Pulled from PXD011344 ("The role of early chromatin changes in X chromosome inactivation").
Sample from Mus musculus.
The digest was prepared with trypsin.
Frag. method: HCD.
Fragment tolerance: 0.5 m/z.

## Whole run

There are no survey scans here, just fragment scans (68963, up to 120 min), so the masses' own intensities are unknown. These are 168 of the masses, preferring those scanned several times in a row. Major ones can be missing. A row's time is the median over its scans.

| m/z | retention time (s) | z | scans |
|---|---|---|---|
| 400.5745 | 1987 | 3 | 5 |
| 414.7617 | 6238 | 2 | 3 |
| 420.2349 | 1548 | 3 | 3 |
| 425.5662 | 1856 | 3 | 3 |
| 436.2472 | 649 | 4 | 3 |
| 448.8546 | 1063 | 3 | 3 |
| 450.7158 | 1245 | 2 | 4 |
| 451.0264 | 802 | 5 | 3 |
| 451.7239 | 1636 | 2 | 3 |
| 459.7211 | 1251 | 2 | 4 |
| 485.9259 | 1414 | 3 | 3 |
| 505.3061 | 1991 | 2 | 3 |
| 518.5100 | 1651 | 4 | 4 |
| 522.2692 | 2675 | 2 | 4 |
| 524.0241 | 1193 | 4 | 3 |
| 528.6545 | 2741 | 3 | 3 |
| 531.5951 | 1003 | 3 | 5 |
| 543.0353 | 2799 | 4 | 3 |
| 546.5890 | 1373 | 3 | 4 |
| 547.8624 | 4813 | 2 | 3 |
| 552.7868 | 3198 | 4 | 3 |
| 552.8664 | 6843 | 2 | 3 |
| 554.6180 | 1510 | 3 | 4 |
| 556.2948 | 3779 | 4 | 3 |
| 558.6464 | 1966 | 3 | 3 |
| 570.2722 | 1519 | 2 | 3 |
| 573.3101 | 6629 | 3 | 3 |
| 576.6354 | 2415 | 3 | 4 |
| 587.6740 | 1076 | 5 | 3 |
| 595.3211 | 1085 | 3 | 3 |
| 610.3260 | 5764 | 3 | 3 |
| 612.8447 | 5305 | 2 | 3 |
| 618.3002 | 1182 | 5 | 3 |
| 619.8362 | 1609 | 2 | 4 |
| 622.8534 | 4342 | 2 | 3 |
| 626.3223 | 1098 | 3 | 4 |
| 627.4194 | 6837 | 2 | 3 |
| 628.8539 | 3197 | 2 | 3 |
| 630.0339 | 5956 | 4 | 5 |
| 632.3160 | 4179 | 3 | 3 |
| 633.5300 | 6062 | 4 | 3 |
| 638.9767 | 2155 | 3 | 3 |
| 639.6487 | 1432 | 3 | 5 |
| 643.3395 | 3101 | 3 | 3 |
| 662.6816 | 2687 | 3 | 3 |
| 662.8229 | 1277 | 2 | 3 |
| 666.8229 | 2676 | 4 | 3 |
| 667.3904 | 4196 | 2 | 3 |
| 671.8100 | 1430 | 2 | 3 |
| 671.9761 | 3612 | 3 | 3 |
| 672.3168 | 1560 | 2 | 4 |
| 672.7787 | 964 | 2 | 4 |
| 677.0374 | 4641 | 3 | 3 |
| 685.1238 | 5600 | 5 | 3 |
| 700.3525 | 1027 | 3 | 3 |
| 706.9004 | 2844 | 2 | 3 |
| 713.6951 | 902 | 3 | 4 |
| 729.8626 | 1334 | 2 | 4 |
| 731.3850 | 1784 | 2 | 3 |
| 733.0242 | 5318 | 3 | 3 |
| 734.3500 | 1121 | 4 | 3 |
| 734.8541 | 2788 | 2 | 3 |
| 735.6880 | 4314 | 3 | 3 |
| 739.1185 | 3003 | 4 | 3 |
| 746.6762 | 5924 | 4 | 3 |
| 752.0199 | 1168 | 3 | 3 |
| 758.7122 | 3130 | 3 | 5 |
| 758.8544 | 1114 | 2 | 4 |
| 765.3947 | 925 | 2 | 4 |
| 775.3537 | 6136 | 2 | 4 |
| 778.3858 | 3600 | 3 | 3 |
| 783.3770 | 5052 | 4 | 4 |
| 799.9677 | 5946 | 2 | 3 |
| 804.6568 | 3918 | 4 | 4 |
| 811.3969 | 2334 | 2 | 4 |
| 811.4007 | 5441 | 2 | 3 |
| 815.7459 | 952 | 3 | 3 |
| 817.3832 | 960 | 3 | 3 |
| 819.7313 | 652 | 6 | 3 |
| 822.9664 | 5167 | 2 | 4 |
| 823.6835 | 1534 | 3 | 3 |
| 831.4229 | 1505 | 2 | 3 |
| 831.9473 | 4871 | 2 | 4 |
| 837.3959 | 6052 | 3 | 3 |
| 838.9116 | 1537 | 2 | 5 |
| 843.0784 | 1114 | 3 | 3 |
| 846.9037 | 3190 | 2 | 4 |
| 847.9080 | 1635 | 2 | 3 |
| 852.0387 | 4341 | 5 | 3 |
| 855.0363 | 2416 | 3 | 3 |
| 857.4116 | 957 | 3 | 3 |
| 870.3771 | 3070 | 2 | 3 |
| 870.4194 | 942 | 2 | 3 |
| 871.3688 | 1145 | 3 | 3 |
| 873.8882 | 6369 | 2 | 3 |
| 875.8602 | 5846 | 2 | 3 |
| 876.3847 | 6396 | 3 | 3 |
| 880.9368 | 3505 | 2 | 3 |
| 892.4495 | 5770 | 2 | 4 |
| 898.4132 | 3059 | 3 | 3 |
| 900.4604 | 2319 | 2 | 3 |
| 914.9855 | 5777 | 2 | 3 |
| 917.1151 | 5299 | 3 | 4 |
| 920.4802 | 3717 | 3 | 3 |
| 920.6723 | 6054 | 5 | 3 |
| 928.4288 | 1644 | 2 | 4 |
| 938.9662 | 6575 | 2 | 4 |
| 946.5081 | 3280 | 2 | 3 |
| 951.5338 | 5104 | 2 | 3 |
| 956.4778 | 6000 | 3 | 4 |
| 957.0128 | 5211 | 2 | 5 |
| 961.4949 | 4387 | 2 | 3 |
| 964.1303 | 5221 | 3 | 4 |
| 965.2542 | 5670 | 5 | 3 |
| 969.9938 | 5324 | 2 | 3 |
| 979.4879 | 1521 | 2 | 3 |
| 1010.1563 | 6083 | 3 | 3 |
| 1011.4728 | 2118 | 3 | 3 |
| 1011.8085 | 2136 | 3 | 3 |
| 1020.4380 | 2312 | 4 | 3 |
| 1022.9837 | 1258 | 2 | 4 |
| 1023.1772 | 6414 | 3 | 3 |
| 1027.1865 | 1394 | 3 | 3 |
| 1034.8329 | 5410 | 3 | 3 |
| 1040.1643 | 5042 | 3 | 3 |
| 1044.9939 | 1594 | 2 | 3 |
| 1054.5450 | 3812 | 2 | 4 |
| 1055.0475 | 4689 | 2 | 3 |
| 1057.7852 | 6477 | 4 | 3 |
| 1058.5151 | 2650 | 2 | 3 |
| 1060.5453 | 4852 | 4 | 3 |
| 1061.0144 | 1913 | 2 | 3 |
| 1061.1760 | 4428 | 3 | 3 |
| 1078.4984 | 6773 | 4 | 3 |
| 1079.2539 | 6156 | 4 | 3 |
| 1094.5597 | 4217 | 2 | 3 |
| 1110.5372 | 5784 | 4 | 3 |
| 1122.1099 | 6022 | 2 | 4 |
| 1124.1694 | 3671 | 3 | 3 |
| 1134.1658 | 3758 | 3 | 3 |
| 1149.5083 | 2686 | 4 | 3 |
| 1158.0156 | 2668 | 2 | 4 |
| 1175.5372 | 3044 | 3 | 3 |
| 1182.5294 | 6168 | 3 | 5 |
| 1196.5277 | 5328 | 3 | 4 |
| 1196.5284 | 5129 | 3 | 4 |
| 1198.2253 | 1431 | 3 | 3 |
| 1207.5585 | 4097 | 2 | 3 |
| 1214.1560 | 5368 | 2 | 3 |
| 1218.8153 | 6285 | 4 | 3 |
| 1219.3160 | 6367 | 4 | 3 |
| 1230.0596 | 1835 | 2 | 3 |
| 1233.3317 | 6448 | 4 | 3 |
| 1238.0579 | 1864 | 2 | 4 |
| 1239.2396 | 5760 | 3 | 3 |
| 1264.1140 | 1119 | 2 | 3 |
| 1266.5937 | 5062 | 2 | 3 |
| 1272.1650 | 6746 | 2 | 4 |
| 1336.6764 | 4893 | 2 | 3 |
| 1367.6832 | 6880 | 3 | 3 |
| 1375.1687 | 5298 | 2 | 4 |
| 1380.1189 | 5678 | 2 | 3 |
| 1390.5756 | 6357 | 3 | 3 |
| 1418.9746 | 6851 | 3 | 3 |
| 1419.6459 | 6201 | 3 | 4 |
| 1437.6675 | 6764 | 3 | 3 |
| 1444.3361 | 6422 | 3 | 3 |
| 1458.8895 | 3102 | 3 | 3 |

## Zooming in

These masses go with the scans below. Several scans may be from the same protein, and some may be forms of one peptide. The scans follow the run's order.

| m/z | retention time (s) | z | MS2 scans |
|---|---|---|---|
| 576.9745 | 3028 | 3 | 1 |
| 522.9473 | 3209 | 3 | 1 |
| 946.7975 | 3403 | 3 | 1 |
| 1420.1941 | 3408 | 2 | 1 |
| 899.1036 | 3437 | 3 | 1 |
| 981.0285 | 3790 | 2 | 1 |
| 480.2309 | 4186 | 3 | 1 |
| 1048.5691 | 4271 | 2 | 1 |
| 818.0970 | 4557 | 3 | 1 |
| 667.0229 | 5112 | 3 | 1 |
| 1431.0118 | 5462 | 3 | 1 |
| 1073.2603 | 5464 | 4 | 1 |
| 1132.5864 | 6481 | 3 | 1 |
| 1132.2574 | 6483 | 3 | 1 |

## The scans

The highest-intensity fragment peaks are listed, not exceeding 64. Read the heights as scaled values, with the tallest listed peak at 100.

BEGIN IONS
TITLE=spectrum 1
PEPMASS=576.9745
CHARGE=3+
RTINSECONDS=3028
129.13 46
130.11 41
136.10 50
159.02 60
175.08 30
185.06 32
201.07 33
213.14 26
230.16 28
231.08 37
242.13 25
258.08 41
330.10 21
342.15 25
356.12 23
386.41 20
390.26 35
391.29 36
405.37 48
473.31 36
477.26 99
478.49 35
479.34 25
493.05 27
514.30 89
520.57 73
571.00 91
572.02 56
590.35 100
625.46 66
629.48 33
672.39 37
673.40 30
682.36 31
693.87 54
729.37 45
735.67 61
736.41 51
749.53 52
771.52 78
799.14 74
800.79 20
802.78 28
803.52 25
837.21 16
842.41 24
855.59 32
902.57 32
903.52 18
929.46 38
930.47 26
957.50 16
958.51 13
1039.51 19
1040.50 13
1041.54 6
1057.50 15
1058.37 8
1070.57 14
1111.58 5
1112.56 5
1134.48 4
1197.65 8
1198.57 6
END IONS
Best match: none found

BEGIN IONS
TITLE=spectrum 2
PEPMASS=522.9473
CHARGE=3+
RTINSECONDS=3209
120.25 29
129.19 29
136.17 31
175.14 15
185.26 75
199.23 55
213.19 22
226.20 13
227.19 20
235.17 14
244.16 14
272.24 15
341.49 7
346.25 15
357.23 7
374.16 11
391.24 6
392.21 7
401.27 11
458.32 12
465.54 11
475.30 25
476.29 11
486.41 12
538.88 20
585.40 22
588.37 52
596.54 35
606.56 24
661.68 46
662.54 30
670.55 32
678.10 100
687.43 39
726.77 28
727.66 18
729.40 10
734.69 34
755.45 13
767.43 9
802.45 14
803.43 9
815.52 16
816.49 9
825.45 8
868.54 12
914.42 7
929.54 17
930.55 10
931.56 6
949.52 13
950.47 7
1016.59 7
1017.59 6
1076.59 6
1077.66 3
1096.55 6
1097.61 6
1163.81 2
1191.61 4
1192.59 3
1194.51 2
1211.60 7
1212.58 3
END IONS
Best match: VLYDFNKVLENGR
Probability correct: 99%
Peak assignments:
mz,ion
175.14,y1
346.25,y3
475.30,y4
588.37,y5
687.43,y6
815.52,y7
929.54,y8
465.54,y8++
1076.59,y9
538.88,y9++
1191.61,y10
596.54,y10++
678.10,y11++
734.69,y12++
213.19,b2
458.32,y4-NH3
185.26,a2
120.25,immonium F
136.17,immonium Y
816.49,y7 isotope
930.55,y8 isotope
1077.66,y9 isotope
1192.59,y10 isotope

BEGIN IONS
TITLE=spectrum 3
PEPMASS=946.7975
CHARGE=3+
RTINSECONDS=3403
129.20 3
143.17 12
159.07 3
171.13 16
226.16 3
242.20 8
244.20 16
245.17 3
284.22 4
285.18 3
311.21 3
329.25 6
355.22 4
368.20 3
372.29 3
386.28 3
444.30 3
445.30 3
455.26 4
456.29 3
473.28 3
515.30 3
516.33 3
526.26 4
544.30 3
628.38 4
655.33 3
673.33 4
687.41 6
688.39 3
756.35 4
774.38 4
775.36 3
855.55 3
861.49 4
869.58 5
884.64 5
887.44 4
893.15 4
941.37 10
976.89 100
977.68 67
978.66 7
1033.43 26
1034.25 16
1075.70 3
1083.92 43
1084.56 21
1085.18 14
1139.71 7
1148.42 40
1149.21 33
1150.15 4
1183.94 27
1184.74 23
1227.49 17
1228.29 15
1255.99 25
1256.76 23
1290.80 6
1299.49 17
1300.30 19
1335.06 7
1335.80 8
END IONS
Best match: GLASGSAETLPANFRVTSSMSSPSMQPK
Probability correct: 99%
Peak assignments:
mz,ion
244.20,y2
372.29,y3
687.41,y6
861.49,y8
976.89,y18++
1083.92,y20++
1148.42,y21++
1183.94,y22++
1227.49,y23++
1255.99,y24++
1299.49,y25++
171.13,b2
242.20,b3
329.25,b4
386.28,b5
473.28,b6
544.30,b7
673.33,b8
887.44,b10
129.20,y1-H2O
226.16,y2-H2O
355.22,y3-NH3
311.21,b4-H2O
368.20,b5-H2O
455.26,b6-H2O
526.26,b7-H2O
655.33,b8-H2O
869.58,b10-H2O
143.17,a2
1033.43,y19++ or b21++
688.39,y6 isotope

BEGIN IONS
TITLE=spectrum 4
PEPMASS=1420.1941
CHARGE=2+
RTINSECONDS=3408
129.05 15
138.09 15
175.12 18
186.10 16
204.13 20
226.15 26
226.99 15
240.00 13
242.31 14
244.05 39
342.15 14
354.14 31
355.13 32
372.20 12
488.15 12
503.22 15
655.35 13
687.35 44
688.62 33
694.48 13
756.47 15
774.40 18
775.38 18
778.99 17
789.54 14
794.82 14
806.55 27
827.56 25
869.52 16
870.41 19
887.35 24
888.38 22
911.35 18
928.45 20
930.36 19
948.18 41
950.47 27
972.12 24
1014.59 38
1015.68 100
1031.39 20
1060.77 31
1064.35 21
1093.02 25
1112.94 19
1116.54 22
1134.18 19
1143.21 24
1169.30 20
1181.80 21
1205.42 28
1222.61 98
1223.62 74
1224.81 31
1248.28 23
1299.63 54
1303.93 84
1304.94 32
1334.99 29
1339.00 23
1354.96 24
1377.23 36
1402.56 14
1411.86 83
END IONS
Best match: GLASGSAETLPANFRVTSSMSSPSMQPK picked at isotope +1
Probability correct: 90%
Peak assignments:
mz,ion
244.05,y2
372.20,y3
503.22,y4
687.35,y6
242.31,b3
887.35,b10
129.05,y1-H2O
226.15,y2-H2O
354.14,y3-H2O
655.35,b8-H2O
869.52,b10-H2O
756.47,b9-H2O or y7-H2O
774.40,y7 or b9

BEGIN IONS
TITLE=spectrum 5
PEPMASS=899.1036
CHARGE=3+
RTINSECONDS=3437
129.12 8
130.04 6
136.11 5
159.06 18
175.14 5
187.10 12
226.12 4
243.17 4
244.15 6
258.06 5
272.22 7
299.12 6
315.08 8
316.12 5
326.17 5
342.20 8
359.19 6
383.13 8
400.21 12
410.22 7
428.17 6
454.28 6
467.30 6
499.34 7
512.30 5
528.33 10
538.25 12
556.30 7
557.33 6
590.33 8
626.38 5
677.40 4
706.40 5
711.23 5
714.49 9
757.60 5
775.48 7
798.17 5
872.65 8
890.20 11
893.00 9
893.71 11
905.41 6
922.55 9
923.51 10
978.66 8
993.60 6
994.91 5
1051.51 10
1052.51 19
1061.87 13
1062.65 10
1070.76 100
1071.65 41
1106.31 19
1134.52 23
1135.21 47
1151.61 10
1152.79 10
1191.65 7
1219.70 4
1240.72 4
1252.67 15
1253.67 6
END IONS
Best match: AGEGLGAPSNDVISGVDHNSLDSNLTR
Probability correct: 99%
Peak assignments:
mz,ion
175.14,y1
590.33,y5
905.41,y8
714.49,y13++
978.66,y18++
1070.76,y20++
1106.31,y21++
1134.52,y22++
1219.70,y24++
129.12,b2
315.08,b4
428.17,b5
556.30,b7
467.30,b6-H2O
538.25,b7-H2O
1051.51,b12-NH3
400.21,a5
528.33,a7

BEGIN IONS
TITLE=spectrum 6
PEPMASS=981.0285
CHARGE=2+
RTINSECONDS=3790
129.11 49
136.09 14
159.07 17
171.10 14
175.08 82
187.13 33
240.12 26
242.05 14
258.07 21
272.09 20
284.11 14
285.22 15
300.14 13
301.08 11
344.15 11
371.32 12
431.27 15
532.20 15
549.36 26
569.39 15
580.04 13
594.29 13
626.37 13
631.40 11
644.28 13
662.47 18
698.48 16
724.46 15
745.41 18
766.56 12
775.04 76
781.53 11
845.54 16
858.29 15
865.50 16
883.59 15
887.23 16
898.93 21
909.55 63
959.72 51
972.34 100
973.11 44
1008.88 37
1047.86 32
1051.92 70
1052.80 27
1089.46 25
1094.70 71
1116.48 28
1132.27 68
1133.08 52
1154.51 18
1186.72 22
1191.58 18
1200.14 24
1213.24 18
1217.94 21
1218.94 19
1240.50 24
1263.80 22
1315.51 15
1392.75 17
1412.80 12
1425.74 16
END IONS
Best match: AVLEREFNNLLITGTDR
Probability correct: 99%
Peak assignments:
mz,ion
175.08,y1
549.36,y5
662.47,y6
1116.48,y10
1263.80,y11
1392.75,y12
775.04,y13++
171.10,b2
284.11,b3
569.39,b5
698.48,b6
845.54,b7
959.72,b8
1186.72,b10
1412.80,b12
431.27,y4-NH3
972.34,precursor-H2O++

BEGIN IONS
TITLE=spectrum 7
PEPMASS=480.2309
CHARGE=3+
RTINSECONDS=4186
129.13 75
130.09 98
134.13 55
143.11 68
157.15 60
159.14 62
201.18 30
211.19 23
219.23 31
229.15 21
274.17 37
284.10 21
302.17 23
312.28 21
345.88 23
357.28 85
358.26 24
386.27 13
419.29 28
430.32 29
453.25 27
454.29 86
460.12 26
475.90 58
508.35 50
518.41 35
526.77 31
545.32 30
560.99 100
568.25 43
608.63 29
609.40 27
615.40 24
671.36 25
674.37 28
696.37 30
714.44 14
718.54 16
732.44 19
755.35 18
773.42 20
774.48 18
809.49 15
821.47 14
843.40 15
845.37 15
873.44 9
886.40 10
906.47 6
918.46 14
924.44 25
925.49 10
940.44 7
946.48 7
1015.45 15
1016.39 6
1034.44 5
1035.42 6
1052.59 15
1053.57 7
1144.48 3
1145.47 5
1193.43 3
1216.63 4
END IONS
Best match: no peptide assigned

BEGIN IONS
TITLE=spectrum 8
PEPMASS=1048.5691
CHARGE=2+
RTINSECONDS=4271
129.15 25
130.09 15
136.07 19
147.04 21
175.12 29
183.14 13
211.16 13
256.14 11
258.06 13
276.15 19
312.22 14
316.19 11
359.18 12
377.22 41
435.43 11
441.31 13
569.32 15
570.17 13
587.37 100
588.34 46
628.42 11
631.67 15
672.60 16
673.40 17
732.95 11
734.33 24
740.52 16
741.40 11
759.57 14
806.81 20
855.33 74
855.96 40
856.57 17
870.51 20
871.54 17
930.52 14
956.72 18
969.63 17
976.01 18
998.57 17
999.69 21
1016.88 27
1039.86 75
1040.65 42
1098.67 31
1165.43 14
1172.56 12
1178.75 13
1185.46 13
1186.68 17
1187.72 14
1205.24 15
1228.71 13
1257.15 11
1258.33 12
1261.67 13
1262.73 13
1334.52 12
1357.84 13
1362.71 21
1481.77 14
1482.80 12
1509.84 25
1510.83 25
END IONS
Best match: RVLALSVETEYTFPLTEK
Probability correct: 99%
Peak assignments:
mz,ion
147.04,y1
276.15,y2
377.22,y3
587.37,y5
734.33,y6
998.57,y8
1228.71,y10
256.14,b2
969.63,b9
1098.67,b10
1261.67,b11
1362.71,b12
1509.84,b13
359.18,y3-H2O
569.32,y5-H2O
1481.77,a13
129.15,a1 or y1-H2O
1039.86,precursor-H2O++
136.07,immonium Y
588.34,y5 isotope
1510.83,b13 isotope

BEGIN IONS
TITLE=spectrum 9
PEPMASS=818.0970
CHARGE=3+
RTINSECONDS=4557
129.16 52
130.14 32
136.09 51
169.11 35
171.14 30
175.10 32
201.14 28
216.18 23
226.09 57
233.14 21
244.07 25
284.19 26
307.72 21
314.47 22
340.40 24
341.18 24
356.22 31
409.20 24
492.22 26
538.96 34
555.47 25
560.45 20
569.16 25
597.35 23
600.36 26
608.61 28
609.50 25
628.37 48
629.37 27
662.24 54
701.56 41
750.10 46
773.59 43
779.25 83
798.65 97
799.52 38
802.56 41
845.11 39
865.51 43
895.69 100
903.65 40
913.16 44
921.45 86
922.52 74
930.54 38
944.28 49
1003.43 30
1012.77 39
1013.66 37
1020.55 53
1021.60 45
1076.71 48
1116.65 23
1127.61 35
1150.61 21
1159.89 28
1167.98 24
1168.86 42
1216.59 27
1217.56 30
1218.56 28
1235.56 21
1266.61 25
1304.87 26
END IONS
Best match: DGAPQPPPPPPPPMPLQLEAHLR
Probability correct: 99%
Peak assignments:
mz,ion
175.10,y1
1076.71,y9
538.96,y9++
1304.87,y11
701.56,y12++
750.10,y13++
798.65,y14++
895.69,y16++
597.35,y16+++
944.28,y17++
662.24,y18+++
244.07,b3
171.14,b4++
216.18,a3

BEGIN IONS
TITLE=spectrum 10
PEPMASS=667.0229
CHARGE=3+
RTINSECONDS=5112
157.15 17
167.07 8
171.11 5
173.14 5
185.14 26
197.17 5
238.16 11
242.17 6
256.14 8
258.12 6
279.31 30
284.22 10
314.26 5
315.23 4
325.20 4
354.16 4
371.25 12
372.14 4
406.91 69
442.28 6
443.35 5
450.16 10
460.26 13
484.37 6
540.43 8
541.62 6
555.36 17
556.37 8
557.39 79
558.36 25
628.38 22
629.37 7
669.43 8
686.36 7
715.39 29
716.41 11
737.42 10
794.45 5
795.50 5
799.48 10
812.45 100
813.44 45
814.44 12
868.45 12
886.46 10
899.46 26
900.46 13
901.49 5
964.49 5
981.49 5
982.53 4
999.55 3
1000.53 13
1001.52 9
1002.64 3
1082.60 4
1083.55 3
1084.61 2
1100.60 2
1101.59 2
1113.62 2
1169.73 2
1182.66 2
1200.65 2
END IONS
Best match: LAIQEIMSLTSPSAPPTSR
Probability correct: 98%
Peak assignments:
mz,ion
460.26,y4
279.31,y5++
628.38,y6
715.39,y7
812.45,y8
406.91,y8++
899.46,y9
450.16,y9++
1000.53,y10
1113.62,y11
1200.65,y12
185.14,b2
555.36,b5
799.48,b7
886.46,b8
999.55,b9
1100.60,b10
686.36,b13++
442.28,y4-H2O
794.45,y8-H2O
167.07,b2-H2O
868.45,b8-H2O
981.49,b9-H2O
1082.60,b10-H2O
157.15,a2 or y1-H2O
557.39,y5 or y11++
556.37,b5 isotope
629.37,y6 isotope
716.41,y7 isotope
813.44,y8 isotope
900.46,y9 isotope
1001.52,y10 isotope

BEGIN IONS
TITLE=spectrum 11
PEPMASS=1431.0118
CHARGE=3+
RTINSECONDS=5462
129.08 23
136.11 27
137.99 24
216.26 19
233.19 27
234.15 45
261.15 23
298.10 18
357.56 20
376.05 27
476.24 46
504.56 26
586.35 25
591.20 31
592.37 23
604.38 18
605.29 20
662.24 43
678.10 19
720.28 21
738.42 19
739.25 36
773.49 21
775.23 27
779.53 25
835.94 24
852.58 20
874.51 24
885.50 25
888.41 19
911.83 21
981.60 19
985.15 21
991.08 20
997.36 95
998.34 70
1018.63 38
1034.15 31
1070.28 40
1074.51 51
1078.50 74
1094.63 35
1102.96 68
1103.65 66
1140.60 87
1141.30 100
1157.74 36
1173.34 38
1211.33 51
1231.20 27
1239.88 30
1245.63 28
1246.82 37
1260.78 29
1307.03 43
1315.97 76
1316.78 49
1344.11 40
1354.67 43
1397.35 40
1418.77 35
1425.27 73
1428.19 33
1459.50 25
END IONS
Best match: FLQDTDMEQGFSGGFPISKPDGISEREQDLQVFDLESK picked at isotope +1
Probability correct: 85%
Peak assignments:
mz,ion
234.15,y2
476.24,y4
591.20,y5
738.42,y6
1078.50,y9
911.83,y15++
1102.96,y19++
1315.97,y23++
1344.11,y36+++
261.15,b2
605.29,b5
720.28,b6
129.08,y1-H2O
216.26,y2-H2O
1140.60,b21-H2O++
233.19,a2

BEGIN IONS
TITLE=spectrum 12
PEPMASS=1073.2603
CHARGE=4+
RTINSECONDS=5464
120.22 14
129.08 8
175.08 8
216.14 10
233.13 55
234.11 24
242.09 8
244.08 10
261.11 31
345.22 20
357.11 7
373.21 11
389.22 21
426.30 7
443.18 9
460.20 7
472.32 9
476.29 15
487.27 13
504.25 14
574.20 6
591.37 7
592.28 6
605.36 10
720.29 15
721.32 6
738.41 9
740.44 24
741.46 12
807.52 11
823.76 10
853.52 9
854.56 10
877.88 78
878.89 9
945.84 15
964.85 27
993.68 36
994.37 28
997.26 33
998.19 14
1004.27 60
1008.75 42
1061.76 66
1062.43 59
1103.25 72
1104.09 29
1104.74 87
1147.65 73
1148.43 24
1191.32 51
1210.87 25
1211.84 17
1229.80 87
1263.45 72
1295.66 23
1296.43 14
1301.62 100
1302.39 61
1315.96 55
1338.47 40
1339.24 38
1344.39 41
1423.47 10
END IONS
Best match: FLQDTDMEQGFSGGFPISKPDGISEREQDLQVFDLESK
Probability correct: 99%
Peak assignments:
mz,ion
476.29,y4
591.37,y5
738.41,y6
997.26,y17++
1103.25,y19++
1210.87,y21++
807.52,y21+++
1315.96,y23++
877.88,y23+++
945.84,y25+++
964.85,y26+++
993.68,y27+++
1061.76,y29+++
1191.32,y32+++
1301.62,y35+++
1344.39,y36+++
261.11,b2
389.22,b3
504.25,b4
605.36,b5
720.29,b6
426.30,b7++
129.08,y1-H2O
216.14,y2-H2O
345.22,y3-H2O
574.20,y5-NH3
487.27,b4-NH3
233.13,a2
1147.65,y31+++ or b10-H2O
120.22,immonium F

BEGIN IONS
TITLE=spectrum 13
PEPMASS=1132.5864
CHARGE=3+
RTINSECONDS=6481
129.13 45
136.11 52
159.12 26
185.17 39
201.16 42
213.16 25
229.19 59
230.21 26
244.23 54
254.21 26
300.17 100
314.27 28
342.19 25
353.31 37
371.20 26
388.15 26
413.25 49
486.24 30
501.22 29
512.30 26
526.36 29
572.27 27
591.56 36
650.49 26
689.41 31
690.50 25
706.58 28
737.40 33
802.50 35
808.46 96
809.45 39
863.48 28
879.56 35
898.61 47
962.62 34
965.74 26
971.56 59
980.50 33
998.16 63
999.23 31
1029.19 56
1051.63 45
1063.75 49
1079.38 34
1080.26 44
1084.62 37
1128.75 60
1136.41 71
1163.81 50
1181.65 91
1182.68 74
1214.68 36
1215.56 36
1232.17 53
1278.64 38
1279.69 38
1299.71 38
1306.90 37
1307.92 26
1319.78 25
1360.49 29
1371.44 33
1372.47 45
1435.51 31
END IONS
Best match: VEALLQEDLLLTKPEMFENPLYGSVSSFPK picked at isotope +1
Probability correct: 50%
Lower-ranked matches: VEALLQEDLLLTKPEMFEN(deam)PLYGSVSSFPK (35%)
The extra dalton could be deamidation or an isotope peak.
Peak assignments for the leading candidate:
mz,ion
244.23,y2
808.46,y8
971.56,y9
486.24,y9++
1084.62,y10
1181.65,y11
591.56,y11++
1029.19,y18++
1079.38,y19++
1136.41,y20++
1306.90,y23++
1371.44,y24++
1435.51,y25++
229.19,b2
300.17,b3
413.25,b4
526.36,b5
898.61,b8
129.13,y1-H2O
201.16,a2
136.11,immonium Y
809.45,y8 isotope
1182.68,y11 isotope

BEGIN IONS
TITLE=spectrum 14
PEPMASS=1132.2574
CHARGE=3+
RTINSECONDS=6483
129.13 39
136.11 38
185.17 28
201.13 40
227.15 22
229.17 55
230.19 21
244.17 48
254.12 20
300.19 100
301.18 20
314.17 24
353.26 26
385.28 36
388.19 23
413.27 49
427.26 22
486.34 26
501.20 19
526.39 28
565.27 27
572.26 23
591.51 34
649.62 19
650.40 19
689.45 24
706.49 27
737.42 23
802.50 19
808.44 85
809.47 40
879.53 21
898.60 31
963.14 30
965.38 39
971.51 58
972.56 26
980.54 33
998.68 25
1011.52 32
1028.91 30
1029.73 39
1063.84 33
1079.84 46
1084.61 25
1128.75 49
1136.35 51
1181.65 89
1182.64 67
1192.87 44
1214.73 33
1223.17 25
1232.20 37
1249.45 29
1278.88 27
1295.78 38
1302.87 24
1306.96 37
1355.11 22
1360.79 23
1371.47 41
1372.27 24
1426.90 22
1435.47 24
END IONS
Best match: VEALLQEDLLLTKPEMFENPLYGSVSSFPK
Probability correct: 99%
Peak assignments:
mz,ion
244.17,y2
565.27,y5
808.44,y8
971.51,y9
486.34,y9++
1084.61,y10
1181.65,y11
591.51,y11++
1295.78,y12
965.38,y17++
1028.91,y18++
1079.84,y19++
1136.35,y20++
1192.87,y21++
1249.45,y22++
1306.96,y23++
1371.47,y24++
1435.47,y25++
229.17,b2
300.19,b3
413.27,b4
526.39,b5
898.60,b8
1011.52,b9
129.13,y1-H2O
227.15,y2-NH3
201.13,a2
136.11,immonium Y
809.47,y8 isotope
972.56,y9 isotope
1182.64,y11 isotope

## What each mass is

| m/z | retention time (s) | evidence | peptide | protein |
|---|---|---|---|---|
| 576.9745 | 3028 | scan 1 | no label | - |
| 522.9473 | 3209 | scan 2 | VLYDFNKVLENGR | Mphosph10 |
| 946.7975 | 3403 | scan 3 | GLASGSAETLPANFRVTSSMSSPSMQPK | Ppfia1 |
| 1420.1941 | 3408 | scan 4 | GLASGSAETLPANFRVTSSMSSPSMQPK picked at isotope +1 | Ppfia1 |
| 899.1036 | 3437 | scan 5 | AGEGLGAPSNDVISGVDHNSLDSNLTR | Prr12 |
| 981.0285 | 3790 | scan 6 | AVLEREFNNLLITGTDR | Ppfia1 |
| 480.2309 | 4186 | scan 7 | no label | - |
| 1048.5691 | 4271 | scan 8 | RVLALSVETEYTFPLTEK | Rplp0 |
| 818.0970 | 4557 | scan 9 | DGAPQPPPPPPPPMPLQLEAHLR | Prr12 |
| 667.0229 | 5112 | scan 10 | LAIQEIMSLTSPSAPPTSR | Ppfia1 |
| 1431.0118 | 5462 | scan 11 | FLQDTDMEQGFSGGFPISKPDGISEREQDLQVFDLESK picked at isotope +1 | Znf655 |
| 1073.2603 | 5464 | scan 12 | FLQDTDMEQGFSGGFPISKPDGISEREQDLQVFDLESK | Znf655 |
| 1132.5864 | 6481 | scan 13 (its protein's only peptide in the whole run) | VEALLQEDLLLTKPEMFENPLYGSVSSFPK picked at isotope +1 (only a guess) | Inpp5d, if the peptide is right (rests on one peptide) |
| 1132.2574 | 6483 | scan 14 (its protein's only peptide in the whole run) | VEALLQEDLLLTKPEMFENPLYGSVSSFPK | Inpp5d (rests on one peptide) |

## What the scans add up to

- Scans 3, 4, 6 and 10: 3 peptides of Liprin-alpha 1 (Ppfia1, B8QI33). These scans cover residues 970-988, 1173-1189 and 1216-1243 of its 1267 residues.
- Scans 5 and 9: 2 peptides of Proline-rich protein 12 (Prr12, E9PYL2). These scans cover residues 827-849 and 1225-1251 of its 2035 residues.